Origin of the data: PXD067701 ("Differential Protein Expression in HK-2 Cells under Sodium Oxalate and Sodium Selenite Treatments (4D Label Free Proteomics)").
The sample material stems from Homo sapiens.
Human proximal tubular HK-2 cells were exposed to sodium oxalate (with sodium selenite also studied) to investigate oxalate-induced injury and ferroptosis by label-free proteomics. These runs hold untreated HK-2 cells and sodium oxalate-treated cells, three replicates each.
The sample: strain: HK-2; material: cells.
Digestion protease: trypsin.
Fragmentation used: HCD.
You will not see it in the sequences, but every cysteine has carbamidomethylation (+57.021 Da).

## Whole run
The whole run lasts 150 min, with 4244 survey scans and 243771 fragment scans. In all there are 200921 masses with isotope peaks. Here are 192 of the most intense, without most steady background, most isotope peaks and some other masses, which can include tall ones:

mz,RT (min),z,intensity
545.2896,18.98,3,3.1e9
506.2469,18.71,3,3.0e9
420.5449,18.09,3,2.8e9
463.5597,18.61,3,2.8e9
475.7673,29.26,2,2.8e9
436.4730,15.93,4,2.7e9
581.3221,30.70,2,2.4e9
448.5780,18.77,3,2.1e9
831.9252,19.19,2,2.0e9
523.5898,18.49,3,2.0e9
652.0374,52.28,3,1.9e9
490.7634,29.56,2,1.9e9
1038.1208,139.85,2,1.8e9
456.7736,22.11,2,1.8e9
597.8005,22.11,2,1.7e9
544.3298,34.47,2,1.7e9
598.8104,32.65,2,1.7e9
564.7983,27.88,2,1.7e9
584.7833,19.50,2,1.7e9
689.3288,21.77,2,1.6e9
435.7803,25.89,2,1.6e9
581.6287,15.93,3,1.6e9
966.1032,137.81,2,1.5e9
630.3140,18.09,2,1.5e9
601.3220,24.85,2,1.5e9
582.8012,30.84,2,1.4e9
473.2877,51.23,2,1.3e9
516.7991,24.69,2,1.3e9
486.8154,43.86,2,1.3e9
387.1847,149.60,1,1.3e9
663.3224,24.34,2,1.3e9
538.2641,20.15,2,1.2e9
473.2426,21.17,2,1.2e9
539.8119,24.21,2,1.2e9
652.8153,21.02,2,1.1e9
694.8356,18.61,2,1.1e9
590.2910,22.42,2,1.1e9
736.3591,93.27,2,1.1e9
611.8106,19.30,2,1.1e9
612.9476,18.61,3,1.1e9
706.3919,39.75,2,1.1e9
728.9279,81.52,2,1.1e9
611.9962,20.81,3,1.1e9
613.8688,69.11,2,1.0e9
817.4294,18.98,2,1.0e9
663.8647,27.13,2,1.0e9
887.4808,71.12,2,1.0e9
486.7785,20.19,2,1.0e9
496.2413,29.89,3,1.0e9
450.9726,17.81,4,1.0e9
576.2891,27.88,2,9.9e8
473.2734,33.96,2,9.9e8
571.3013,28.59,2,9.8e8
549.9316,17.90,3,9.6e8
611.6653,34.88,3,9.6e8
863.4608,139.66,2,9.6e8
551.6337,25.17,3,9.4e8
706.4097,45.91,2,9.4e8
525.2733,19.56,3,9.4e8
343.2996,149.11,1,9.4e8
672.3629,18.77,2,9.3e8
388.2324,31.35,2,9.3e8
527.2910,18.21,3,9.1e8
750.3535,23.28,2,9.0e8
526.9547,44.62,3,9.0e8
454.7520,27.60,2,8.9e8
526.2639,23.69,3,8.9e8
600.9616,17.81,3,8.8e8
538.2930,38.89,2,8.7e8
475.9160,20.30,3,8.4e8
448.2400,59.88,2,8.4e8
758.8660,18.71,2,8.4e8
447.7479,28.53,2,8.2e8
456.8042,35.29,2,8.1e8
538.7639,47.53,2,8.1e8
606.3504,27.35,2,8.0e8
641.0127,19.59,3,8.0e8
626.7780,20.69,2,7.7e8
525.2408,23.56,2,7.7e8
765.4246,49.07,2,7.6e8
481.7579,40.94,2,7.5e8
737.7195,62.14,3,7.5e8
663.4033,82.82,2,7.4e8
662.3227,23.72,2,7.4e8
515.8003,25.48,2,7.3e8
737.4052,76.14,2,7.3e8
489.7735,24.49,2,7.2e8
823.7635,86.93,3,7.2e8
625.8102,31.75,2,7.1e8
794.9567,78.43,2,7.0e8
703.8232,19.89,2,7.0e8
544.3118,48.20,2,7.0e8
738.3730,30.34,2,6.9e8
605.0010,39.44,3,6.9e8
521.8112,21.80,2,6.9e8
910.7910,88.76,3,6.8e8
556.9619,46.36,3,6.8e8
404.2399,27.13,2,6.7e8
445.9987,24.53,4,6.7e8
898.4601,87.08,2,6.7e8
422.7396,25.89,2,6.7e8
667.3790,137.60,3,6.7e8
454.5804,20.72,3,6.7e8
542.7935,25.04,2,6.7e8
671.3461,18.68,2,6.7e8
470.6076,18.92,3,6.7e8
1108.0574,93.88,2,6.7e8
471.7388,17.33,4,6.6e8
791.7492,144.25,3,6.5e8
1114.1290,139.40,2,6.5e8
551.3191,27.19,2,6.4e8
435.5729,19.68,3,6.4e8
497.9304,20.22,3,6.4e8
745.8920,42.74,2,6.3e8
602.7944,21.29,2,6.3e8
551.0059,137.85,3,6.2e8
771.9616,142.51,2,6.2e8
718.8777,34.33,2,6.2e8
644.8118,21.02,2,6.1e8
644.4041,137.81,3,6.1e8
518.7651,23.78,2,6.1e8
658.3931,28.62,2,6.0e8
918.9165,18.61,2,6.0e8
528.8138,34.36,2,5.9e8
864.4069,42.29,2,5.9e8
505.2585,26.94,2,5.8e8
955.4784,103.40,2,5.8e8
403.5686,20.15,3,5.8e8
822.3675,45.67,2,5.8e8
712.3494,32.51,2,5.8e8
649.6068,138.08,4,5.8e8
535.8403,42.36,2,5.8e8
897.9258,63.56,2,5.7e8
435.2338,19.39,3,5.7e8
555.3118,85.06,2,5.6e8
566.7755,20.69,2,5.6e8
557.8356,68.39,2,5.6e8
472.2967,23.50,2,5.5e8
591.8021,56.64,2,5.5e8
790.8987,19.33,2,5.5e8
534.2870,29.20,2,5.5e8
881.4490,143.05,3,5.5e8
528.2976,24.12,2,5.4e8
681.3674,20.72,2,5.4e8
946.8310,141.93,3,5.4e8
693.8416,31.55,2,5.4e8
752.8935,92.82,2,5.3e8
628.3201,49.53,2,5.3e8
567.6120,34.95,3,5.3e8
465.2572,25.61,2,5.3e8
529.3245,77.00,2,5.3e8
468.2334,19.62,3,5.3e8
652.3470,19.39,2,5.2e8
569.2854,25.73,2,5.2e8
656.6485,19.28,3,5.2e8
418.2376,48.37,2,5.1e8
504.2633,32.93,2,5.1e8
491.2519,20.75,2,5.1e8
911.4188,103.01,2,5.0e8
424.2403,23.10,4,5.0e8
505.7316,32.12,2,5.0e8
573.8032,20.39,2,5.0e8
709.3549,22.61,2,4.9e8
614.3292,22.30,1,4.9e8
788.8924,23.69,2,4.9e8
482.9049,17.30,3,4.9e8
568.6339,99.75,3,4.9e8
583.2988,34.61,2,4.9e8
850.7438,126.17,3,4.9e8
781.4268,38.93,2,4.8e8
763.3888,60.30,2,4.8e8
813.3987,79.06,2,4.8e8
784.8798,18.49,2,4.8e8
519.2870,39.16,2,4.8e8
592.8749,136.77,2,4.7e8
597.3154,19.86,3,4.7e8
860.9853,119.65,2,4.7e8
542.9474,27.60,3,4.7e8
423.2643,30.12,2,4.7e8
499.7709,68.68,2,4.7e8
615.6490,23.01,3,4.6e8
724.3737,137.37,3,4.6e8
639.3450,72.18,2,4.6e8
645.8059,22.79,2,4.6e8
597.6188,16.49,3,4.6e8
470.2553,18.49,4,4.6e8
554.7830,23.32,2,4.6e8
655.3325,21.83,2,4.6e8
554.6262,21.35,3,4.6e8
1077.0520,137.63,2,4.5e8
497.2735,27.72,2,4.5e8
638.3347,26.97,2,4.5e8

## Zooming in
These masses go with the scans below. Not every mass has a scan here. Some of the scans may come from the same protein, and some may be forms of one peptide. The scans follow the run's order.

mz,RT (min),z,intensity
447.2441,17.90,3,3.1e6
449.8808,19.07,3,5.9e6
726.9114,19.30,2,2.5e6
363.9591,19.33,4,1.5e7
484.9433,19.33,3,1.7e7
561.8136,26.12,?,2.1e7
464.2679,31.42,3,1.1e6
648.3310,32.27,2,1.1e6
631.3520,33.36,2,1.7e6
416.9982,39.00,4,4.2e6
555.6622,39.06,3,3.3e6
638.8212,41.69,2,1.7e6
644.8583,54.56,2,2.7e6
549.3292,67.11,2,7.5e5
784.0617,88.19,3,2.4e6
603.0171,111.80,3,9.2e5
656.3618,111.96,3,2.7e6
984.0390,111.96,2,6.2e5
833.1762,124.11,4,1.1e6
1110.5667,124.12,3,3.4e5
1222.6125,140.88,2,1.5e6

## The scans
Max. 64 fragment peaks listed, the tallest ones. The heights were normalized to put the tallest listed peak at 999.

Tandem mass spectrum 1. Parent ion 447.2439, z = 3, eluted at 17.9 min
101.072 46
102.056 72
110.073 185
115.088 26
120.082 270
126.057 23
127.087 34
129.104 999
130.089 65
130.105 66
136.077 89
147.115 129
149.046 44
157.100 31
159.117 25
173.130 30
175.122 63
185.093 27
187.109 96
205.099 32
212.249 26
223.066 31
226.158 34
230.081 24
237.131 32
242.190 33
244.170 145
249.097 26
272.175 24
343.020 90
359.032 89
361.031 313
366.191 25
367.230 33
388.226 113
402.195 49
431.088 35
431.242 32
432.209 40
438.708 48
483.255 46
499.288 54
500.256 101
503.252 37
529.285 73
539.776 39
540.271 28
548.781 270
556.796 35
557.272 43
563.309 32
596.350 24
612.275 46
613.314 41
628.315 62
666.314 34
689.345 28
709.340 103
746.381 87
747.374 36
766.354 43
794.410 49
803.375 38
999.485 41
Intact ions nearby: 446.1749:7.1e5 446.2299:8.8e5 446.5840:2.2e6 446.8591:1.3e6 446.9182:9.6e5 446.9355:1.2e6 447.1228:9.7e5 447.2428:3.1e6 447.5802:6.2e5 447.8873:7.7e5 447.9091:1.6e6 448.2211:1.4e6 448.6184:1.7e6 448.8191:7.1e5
Best match: NDLTYHVRPPK
Confidence in the match: 90%
Runners-up: n/a
Protein: Calcium uniporter protein, mitochondrial (MCU, Q8NE86)
Explained peaks:
- y1, 147.115
- y2, 244.170
- y6^2, 367.230
- y8^2, 499.288
- b2, 230.081
- b8, 999.485
- b8^2, 500.256
- b9^2, 548.781
- y1-H2O, 129.104
- y1-NH3, 130.089
- y2-H2O, 226.158
- b9-H2O^2, 539.776
- b9-NH3^2, 540.271
- H immonium, 110.073
- Y immonium, 136.077

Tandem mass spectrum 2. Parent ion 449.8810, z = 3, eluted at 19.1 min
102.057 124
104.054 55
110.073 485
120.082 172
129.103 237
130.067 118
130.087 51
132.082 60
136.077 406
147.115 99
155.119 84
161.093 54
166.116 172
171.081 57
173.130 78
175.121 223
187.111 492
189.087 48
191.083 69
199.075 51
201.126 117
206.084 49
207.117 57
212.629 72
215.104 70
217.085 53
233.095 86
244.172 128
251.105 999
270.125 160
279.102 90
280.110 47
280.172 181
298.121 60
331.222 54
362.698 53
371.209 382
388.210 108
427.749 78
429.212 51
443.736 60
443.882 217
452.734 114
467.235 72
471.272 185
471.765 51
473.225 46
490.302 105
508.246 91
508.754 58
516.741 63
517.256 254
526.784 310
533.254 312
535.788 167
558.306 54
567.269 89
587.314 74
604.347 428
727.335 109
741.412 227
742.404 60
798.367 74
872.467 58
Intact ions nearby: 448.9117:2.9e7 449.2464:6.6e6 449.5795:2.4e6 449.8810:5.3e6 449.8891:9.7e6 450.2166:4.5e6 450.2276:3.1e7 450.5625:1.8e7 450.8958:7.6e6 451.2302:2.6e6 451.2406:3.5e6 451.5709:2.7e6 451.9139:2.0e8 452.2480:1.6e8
Best match: DVTSFAGHPCTR
Confidence in the match: 95%
Runners-up: n/a
Protein: Agrin (AGRN, O00468)
Explained peaks:
- y1, 175.121
- y4, 533.254
- y6, 727.335
- y7, 798.367
- y8^2, 473.225
- y9^2, 516.741
- y10^2, 567.269
- b2, 215.104
- a2, 187.111
- H immonium, 110.073
- F immonium, 120.082

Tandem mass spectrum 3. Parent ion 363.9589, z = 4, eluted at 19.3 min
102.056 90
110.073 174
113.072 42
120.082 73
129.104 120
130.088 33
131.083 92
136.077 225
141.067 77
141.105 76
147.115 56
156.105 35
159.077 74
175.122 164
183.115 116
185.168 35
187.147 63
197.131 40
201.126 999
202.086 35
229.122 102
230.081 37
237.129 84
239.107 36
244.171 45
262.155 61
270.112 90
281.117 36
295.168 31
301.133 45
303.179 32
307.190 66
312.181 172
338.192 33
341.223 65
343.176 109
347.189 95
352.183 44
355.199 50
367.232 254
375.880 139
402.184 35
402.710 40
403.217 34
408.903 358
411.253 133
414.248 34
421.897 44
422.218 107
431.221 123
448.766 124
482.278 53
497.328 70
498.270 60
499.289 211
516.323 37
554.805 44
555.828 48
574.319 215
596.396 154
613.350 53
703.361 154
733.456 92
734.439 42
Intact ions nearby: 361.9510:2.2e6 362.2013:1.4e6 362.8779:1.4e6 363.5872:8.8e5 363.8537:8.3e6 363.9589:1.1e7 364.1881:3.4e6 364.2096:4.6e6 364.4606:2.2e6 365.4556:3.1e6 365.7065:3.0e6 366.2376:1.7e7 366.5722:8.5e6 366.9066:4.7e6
Compared with scan 1, this peptide measures about 113.10 Da heavier. Recurring here: that scan's y1, y2, y6^2 and y8^2.
Best match: INDLTYHVRPPK
Confidence in the match: 99%
Runners-up: n/a
Protein: Calcium uniporter protein, mitochondrial (MCU, Q8NE86)
Explained peaks:
- y1, 147.115
- y2, 244.171
- y3, 341.223
- y4, 497.328
- y5, 596.396
- y6, 733.456
- y6^2, 367.232
- y7^2, 448.766
- y8^2, 499.289
- y9^2, 555.828
- y10^2, 613.350
- y1-H2O, 129.104
- y1-NH3, 130.088
- internal TYH, 402.184
- H immonium, 110.073
- Y immonium, 136.077

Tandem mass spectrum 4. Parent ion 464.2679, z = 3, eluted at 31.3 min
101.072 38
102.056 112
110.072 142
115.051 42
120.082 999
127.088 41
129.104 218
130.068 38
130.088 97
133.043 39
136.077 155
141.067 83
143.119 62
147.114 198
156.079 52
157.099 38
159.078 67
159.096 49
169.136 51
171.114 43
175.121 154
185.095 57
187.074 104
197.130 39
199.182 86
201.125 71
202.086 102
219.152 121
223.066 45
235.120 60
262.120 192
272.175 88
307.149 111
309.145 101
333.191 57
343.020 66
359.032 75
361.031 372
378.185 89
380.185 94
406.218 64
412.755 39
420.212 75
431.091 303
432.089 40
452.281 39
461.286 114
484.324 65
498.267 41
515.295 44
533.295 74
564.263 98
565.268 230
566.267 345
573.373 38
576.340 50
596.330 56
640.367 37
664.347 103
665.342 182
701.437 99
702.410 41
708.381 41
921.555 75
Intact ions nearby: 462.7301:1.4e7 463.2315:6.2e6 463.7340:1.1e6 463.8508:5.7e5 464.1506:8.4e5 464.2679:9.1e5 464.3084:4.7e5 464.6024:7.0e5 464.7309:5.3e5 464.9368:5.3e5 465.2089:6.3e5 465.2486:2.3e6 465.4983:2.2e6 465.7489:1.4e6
Best match: GESPVPHTVLNLK
Confidence in the match: 60%
Runners-up: n/a
Protein: a variant or close relative of Agrin (AGRN, O00468), if the peptide is right
Explained peaks:
- y1, 147.114
- y7^2, 412.755
- y8, 921.555
- y8^2, 461.286
- b2, 187.074
- y1-H2O, 129.104
- y1-NH3, 130.088
- y8-H2O^2, 452.281
- a2, 159.078
- E immonium, 102.056
- H immonium, 110.072

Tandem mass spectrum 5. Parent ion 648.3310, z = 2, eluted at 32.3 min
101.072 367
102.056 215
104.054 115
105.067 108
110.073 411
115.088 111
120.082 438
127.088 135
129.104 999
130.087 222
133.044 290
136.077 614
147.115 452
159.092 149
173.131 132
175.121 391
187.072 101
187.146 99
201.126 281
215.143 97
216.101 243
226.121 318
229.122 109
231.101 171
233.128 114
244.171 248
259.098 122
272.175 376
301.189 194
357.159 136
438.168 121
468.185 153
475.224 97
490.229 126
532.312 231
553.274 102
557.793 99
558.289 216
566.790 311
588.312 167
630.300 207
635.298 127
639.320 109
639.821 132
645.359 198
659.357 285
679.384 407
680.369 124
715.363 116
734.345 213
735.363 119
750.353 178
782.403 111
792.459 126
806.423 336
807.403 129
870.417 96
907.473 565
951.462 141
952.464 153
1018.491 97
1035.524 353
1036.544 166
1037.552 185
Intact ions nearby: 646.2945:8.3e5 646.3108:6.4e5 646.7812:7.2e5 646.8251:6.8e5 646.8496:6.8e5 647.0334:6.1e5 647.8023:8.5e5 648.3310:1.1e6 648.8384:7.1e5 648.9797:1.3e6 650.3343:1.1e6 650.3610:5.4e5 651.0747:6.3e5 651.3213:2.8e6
Best match: YPQTFALNADR
Confidence in the match: 99%
Runners-up: n/a
Protein: Large ribosomal subunit protein mL65 (MRPS30, Q9NP92)
Explained peaks:
- y1, 175.121
- y4, 475.224
- y5, 588.312
- y6, 659.357
- y7, 806.423
- y8, 907.473
- y9, 1035.524
- y10^2, 566.790
- b4, 490.229
- y9-NH3, 1018.491
- y10-H2O^2, 557.793
- a2, 233.128
- parent-H2O^2, 639.320
- parent-NH3^2, 639.821
- Q immonium, 101.072
- F immonium, 120.082
- Y immonium, 136.077

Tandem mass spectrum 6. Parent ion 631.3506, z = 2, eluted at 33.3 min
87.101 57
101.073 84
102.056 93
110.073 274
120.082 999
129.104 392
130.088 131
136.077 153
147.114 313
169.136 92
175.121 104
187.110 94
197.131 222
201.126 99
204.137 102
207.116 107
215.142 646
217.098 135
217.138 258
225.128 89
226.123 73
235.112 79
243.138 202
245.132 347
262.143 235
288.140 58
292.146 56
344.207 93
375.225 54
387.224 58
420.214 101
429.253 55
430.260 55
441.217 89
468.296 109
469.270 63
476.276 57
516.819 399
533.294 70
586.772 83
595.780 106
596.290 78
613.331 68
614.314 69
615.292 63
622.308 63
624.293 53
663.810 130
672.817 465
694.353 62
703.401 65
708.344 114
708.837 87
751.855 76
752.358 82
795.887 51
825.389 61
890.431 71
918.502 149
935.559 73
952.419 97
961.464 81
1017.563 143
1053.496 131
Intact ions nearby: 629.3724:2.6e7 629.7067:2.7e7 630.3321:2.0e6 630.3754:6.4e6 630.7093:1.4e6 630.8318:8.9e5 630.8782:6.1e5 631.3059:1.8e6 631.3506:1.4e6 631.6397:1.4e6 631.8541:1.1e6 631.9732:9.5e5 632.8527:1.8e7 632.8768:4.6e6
Best match: PFVSQAVITDGK
Confidence in the match: 99%
Runners-up: n/a
Protein: Large ribosomal subunit protein mL65 (MRPS30, Q9NP92)
Explained peaks:
- y1, 147.114
- y2, 204.137
- y4, 420.214
- y5, 533.294
- y7, 703.401
- y9, 918.502
- y10, 1017.563
- b2, 245.132
- b3, 344.207
- y1-H2O, 129.104
- y1-NH3, 130.088
- y2-NH3, 187.110
- a2, 217.138
- Q immonium, 101.073
- F immonium, 120.082

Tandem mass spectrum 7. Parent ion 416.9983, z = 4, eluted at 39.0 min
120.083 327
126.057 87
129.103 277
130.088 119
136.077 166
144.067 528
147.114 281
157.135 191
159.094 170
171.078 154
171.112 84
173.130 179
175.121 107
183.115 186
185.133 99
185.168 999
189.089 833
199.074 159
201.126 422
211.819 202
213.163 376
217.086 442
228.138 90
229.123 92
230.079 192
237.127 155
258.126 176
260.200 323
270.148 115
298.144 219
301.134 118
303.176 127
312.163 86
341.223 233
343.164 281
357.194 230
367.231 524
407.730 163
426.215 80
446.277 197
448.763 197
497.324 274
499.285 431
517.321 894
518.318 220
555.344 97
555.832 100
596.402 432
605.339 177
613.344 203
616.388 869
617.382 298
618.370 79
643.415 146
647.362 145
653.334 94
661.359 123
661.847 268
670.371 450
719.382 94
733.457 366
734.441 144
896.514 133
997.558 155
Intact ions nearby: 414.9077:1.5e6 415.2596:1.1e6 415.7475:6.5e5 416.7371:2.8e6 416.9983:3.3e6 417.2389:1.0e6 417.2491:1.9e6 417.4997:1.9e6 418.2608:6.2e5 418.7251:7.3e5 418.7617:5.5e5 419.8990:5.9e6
Against scan 3, this peptide measures about 212.16 Da heavier. The peaks in common include scan 3's y4, y5, y6, y6^2, y7^2, y8^2, y9^2 and y10^2.
Best match: LVINDLTYHVRPPK
Confidence in the match: 99%
Runners-up: n/a
Protein: Calcium uniporter protein, mitochondrial (MCU, Q8NE86)
Explained peaks:
- y1, 147.114
- y3, 341.223
- y3^2, 171.112
- y4, 497.324
- y5, 596.402
- y6, 733.457
- y6^2, 367.231
- y7, 896.514
- y7^2, 448.763
- y8, 997.558
- y8^2, 499.285
- y9^2, 555.832
- y10^2, 613.344
- y11^2, 670.371
- b2, 213.163
- y1-H2O, 129.103
- y1-NH3, 130.088
- y11-H2O^2, 661.359
- y11-NH3^2, 661.847
- a2, 185.168
- internal IND, 343.164
- Y immonium, 136.077

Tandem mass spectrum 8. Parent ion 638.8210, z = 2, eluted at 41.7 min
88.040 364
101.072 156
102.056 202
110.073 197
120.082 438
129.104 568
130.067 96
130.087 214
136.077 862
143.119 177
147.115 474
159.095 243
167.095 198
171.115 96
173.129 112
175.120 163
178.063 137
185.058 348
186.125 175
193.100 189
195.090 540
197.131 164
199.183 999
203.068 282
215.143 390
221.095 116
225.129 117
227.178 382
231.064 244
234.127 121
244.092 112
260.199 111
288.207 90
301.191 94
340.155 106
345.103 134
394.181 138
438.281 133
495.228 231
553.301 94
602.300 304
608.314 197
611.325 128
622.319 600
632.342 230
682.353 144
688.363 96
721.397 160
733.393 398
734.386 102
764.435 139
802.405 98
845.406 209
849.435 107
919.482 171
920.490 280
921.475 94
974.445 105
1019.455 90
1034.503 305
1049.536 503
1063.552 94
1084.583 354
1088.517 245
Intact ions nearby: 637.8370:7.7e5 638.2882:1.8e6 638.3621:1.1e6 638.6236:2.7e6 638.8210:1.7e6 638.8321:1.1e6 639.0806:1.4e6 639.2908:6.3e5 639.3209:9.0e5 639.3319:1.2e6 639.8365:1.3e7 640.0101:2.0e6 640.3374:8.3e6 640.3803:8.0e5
Best match: EIDWTTNELR
Confidence in the match: 60%
Runners-up: ELDWTTNELR (prob. 30%)
Protein: Syntaxin-6 (STX6, O43752) (or a close relative)
Explained peaks for the first candidate:
- y1, 175.120
- y2, 288.207
- y5, 632.342
- y6, 733.393
- y7, 919.482
- y8, 1034.503
- b2-H2O, 225.129
- b3-H2O, 340.155
- a1, 102.056
- a2, 215.143
- D immonium, 88.040
- W immonium, 159.095

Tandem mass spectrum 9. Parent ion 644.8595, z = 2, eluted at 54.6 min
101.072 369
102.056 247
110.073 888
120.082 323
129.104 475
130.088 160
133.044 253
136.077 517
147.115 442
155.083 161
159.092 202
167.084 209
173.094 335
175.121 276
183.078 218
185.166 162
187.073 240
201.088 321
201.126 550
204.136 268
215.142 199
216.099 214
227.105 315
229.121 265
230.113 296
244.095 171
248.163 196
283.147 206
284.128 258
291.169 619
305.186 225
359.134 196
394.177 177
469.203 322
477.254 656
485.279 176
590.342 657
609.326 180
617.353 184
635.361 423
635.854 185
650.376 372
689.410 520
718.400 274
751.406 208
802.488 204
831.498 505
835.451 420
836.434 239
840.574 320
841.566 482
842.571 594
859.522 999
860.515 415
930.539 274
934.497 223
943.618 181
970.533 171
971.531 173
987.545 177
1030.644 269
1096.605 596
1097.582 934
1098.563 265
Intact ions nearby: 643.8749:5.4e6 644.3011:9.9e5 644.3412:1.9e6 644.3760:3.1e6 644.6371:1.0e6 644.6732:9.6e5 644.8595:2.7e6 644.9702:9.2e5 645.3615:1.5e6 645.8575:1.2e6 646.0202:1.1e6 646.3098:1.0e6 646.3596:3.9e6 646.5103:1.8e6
Best match: EATQGLVLWSGK
Confidence in the match: 99%
Runners-up: n/a
Protein: Agrin (AGRN, O00468)
Explained peaks:
- y1, 147.115
- y2, 204.136
- y3, 291.169
- y4, 477.254
- y5, 590.342
- y6, 689.410
- y7, 802.488
- y8, 859.522
- y9, 987.545
- b2, 201.088
- y1-H2O, 129.104
- y1-NH3, 130.088
- y9-NH3, 970.533
- y9-H2O^2, 485.279
- b2-H2O, 183.078
- b3-H2O, 284.128
- b5-H2O, 469.203
- a1, 102.056
- a2, 173.094
- parent-H2O^2, 635.854
- Q immonium, 101.072
- W immonium, 159.092
- y9-NH3 13C, 971.531

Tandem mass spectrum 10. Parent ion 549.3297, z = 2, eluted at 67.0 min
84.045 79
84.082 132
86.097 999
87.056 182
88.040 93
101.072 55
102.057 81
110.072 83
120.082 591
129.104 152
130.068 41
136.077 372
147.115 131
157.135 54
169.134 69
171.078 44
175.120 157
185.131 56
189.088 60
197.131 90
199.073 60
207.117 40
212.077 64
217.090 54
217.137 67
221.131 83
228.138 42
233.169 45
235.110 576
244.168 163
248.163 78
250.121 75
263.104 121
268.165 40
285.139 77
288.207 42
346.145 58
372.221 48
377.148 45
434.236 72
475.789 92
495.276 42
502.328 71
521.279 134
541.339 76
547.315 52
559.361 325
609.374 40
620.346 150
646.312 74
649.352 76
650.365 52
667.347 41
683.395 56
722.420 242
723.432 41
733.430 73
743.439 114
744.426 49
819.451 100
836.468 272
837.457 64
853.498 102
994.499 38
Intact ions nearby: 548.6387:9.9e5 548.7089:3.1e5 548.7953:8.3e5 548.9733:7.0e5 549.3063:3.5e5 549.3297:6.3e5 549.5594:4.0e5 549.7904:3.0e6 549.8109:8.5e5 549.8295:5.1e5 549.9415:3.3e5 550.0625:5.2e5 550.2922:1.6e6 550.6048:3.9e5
Best match: FPGLAAPSLPK
Confidence in the match: 85%
Runners-up: n/a
Protein: Protein Wiz (WIZ, O95785)
Explained peaks:
- y1, 147.115
- y2, 244.168
- y5, 541.339
- y10^2, 475.789
- y1-H2O, 129.104
- b9-H2O, 836.468
- a2, 217.137
- internal PGL, 268.165
- K-NH3 immonium, 84.082
- L/I immonium, 86.097
- F immonium, 120.082

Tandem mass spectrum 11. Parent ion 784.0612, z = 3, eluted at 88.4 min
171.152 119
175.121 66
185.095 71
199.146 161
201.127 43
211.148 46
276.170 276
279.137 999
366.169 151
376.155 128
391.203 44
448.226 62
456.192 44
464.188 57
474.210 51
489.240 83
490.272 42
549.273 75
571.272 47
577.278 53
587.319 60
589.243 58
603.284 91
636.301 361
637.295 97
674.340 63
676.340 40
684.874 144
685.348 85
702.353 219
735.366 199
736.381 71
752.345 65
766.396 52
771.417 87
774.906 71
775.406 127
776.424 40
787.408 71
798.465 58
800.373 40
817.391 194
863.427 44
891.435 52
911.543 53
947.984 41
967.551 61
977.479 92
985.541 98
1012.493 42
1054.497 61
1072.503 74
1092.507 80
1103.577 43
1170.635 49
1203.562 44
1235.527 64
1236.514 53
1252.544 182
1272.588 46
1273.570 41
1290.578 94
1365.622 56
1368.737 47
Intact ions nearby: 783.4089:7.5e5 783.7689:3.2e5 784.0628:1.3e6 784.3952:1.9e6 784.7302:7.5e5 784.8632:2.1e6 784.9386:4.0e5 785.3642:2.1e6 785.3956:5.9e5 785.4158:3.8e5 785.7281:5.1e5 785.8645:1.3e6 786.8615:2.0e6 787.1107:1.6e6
Best match: VVISGFGDPLICDNQVSTGDTR
Confidence in the match: 99%
Runners-up: n/a
Protein: Agrin (AGRN, O00468)
Explained peaks:
- y1, 175.121
- y2, 276.170
- y3, 391.203
- y4, 448.226
- y5, 549.273
- y6, 636.301
- y7, 735.366
- y8, 863.427
- y9, 977.479
- y9^2, 489.240
- y10, 1092.507
- y11, 1252.544
- y12, 1365.622
- b2, 199.146
- b8, 775.406
- b10, 985.541
- y11-NH3, 1235.527
- b10-H2O, 967.551
- a2, 171.152

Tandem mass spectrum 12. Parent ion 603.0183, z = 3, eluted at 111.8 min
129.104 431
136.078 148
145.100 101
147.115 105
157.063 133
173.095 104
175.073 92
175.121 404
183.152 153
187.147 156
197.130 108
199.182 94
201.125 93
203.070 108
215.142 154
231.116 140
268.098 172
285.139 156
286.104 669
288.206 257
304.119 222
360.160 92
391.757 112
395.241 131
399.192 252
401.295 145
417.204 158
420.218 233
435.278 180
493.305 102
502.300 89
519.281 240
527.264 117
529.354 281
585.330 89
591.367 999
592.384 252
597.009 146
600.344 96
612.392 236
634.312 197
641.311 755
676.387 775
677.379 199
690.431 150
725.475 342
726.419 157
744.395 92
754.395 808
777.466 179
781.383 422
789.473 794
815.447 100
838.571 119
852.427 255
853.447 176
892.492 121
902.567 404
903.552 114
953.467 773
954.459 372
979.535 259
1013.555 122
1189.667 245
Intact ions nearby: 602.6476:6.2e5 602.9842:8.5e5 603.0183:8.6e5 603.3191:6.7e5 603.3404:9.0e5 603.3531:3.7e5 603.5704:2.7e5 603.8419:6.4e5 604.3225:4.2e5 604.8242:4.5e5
Best match: QFTLKPISDSVGVFLR
Confidence in the match: 99%
Runners-up: n/a
Protein: Calcium uniporter protein, mitochondrial (MCU, Q8NE86)
Explained peaks:
- y1, 175.121
- y2, 288.206
- y3, 435.278
- y5, 591.367
- y6, 690.431
- y7, 777.466
- y8, 892.492
- y9, 979.535
- y11, 1189.667
- b3-NH3, 360.160
- b5-H2O, 600.344
- b9-NH3, 1013.555
- parent-H2O^3, 597.009

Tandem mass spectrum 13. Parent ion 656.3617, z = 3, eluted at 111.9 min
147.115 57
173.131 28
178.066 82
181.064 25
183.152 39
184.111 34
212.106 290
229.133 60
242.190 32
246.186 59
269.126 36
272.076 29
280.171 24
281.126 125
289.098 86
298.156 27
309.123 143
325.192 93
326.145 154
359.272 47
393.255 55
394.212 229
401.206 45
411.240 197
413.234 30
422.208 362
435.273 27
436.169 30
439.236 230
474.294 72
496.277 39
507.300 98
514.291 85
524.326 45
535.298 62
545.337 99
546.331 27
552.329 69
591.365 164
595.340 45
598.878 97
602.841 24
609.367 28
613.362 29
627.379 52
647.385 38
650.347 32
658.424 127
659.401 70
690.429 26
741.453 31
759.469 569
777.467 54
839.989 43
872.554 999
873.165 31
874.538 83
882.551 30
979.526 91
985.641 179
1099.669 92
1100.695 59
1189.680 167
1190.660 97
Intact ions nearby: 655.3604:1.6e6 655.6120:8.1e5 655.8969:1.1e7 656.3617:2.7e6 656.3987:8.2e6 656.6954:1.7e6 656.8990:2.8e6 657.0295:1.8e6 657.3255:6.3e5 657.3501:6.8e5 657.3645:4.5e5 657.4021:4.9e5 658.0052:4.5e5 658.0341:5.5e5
Relative to scan 12, this peptide measures about 160.03 Da heavier. The peaks in common include scan 12's y3, y5, y6, y7, y9 and y11.
Best match: CQFTLKPISDSVGVFLR
Confidence in the match: 90%
Runners-up: n/a
Protein: Calcium uniporter protein, mitochondrial (MCU, Q8NE86)
Explained peaks:
- y3, 435.273
- y5, 591.365
- y6, 690.429
- y7, 777.467
- y9, 979.526
- y11, 1189.680
- y11^2, 595.340
- y15^2, 839.989
- b2, 289.098
- b3, 436.169
- y7-H2O, 759.469
- b2-NH3, 272.076
- parent-H2O^3, 650.347
Probably co-isolated: GGPNIITLADIVK (2+, m/z 655.90): y1 147.115, b3 212.106, b4 326.145, b5 439.236, y4 474.294, y8 872.554, y9 985.641

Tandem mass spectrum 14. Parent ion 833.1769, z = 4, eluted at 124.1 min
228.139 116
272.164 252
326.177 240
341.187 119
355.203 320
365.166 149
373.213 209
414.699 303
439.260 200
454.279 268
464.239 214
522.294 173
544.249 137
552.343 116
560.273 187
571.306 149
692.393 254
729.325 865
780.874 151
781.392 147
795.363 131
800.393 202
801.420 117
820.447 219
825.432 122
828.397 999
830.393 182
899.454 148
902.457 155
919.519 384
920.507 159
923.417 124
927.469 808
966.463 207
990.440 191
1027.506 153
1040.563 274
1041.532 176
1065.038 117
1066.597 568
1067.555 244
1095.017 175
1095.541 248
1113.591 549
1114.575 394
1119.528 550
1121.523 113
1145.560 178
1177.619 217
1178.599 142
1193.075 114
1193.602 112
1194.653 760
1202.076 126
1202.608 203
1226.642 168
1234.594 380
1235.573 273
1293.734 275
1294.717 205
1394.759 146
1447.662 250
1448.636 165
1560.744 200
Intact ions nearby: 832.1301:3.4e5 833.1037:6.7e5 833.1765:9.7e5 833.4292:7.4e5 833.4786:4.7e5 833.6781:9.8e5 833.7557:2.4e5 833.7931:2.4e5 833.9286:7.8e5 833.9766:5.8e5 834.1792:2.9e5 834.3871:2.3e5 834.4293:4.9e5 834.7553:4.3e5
Best match: REEEANVVLTGTVEEILNVDPVQHTYSCK
Confidence in the match: 90%
Runners-up: n/a
Protein: Agrin (AGRN, O00468)
Explained peaks:
- y6, 795.363
- y7, 923.417
- y9, 1119.528
- y9^2, 560.273
- y12, 1447.662
- y13, 1560.744
- y13^2, 780.874
- y16^2, 966.463
- y19^2, 1095.017
- y20^2, 1145.560
- y21^2, 1202.076
- b4, 544.249
- b6, 729.325
- b6^2, 365.166
- b7, 828.397
- b7^2, 414.699
- b8, 927.469
- b8^2, 464.239
- b9, 1040.563
- b10^2, 571.306
- y21-H2O^2, 1193.075
- y21-NH3^2, 1193.602
- a7, 800.393
Probably co-isolated: SALTVQFVQGIFVEK (2+, m/z 833.48): b3 272.164, b4 373.213, y4 522.294, y9 1066.597, y11 1293.734

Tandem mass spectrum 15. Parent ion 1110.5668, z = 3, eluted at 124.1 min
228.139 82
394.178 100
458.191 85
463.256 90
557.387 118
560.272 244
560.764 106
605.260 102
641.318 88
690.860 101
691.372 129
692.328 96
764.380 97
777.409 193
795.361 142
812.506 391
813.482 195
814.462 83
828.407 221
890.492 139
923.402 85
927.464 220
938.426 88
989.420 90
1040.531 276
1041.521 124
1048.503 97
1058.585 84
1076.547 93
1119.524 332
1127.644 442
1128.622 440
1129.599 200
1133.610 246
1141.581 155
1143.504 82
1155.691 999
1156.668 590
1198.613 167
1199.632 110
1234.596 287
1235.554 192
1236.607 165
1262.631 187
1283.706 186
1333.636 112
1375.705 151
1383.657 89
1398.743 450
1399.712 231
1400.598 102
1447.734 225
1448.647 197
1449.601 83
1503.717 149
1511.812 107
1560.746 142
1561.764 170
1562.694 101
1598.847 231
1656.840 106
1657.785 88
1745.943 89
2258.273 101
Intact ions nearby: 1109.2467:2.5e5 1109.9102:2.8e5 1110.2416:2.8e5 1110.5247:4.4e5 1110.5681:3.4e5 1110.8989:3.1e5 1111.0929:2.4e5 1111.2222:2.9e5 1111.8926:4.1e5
Same neutral mass as scan 14, in a different charge state and at about the same time. Recurring here: scan 14's b8, y6, y7, y9, y9^2 and y13.
Best match: REEEANVVLTGTVEEILNVDPVQHTYSCK
Confidence in the match: 90%
Runners-up: n/a
Protein: Agrin (AGRN, O00468)
Explained peaks:
- y3, 394.178
- y6, 795.361
- y7, 923.402
- y9, 1119.524
- y9^2, 560.272
- y11, 1333.636
- y13, 1560.746
- b8, 927.464
- b9, 1040.531
- b10, 1141.581
- b11, 1198.613
- b13, 1398.743
- b14^2, 764.380
- b15, 1656.840
- y14-H2O^2, 828.407
- b12-H2O^2, 641.318
- b13-H2O^2, 690.860
- b27-NH3^2, 1503.717

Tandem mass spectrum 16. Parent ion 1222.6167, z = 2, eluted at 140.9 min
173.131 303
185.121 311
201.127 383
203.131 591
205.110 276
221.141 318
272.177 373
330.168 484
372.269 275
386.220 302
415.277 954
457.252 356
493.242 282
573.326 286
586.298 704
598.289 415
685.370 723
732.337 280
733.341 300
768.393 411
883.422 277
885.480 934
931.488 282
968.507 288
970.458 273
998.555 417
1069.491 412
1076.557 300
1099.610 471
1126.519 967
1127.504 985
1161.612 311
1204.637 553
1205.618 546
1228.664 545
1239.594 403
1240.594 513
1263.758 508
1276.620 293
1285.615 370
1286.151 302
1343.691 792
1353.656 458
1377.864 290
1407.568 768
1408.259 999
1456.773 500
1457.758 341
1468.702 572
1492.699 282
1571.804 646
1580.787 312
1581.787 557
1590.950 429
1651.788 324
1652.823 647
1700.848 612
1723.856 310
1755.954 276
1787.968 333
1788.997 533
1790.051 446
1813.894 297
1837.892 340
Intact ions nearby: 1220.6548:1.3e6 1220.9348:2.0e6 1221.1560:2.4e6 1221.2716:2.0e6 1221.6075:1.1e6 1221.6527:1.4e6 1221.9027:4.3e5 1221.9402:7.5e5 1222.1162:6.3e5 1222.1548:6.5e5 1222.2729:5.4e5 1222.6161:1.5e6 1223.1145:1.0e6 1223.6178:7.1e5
Best match: SIEWDLEDLDETISIVEANPR
Confidence in the match: 99%
Runners-up: n/a
Protein: Syntaxin-6 (STX6, O43752)
Explained peaks:
- y2, 272.177
- y3, 386.220
- y4, 457.252
- y5, 586.298
- y6, 685.370
- y8, 885.480
- y9, 998.555
- y10, 1099.610
- y11, 1228.664
- y12, 1343.691
- y13, 1456.773
- y14, 1571.804
- y15, 1700.848
- y16, 1813.894
- b2, 201.127
- b3, 330.168
- a2, 173.131

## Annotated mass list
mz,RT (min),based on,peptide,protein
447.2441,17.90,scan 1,NDLTYHVRPPK,MCU
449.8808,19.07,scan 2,DVTSFAGHPCTR,AGRN
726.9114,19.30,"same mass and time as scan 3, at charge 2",INDLTYHVRPPK,MCU
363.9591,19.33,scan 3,INDLTYHVRPPK,MCU
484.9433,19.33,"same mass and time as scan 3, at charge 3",INDLTYHVRPPK,MCU
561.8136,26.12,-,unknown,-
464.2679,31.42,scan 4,GESPVPHTVLNLK (uncertain),"a variant or close relative of AGRN, if the peptide is right"
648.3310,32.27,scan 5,YPQTFALNADR,MRPS30
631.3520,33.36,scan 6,PFVSQAVITDGK,MRPS30
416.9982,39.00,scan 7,LVINDLTYHVRPPK,MCU
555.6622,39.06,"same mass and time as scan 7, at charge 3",LVINDLTYHVRPPK,MCU
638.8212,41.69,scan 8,EIDWTTNELR (I or L uncertain),STX6 (or a close relative)
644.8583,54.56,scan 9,EATQGLVLWSGK,AGRN
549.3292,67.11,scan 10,FPGLAAPSLPK,WIZ
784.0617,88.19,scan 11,VVISGFGDPLICDNQVSTGDTR,AGRN
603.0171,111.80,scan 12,QFTLKPISDSVGVFLR,MCU
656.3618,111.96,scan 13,CQFTLKPISDSVGVFLR,MCU
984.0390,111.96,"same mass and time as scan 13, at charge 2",CQFTLKPISDSVGVFLR,MCU
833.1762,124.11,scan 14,REEEANVVLTGTVEEILNVDPVQHTYSCK,AGRN
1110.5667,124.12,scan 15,REEEANVVLTGTVEEILNVDPVQHTYSCK,AGRN
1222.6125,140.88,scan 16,SIEWDLEDLDETISIVEANPR,STX6

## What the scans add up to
- Scans 1, 3, 7, 12 and 13: 5 peptides of Calcium uniporter protein, mitochondrial (MCU, Q8NE86). These scans cover residues 97-113 and 151-164 of its 351 residues.
- Scans 2, 9, 11, 14 and 15: 4 peptides of Agrin (AGRN, O00468). These scans cover residues 39-67, 92-113, 1813-1824 and 1923-1934 of its 2068 residues. Scan 4 may belong here too.
- Scans 5 and 6: 2 peptides of Large ribosomal subunit protein mL65 (MRPS30, Q9NP92). These scans cover residues 94-104 and 354-365 of its 439 residues.
- Scans 8 and 16: 2 peptides of Syntaxin-6 (STX6, O43752). These scans cover residues 42-51 and 56-76 of its 255 residues. 1 of the peptides could also come from a close relative.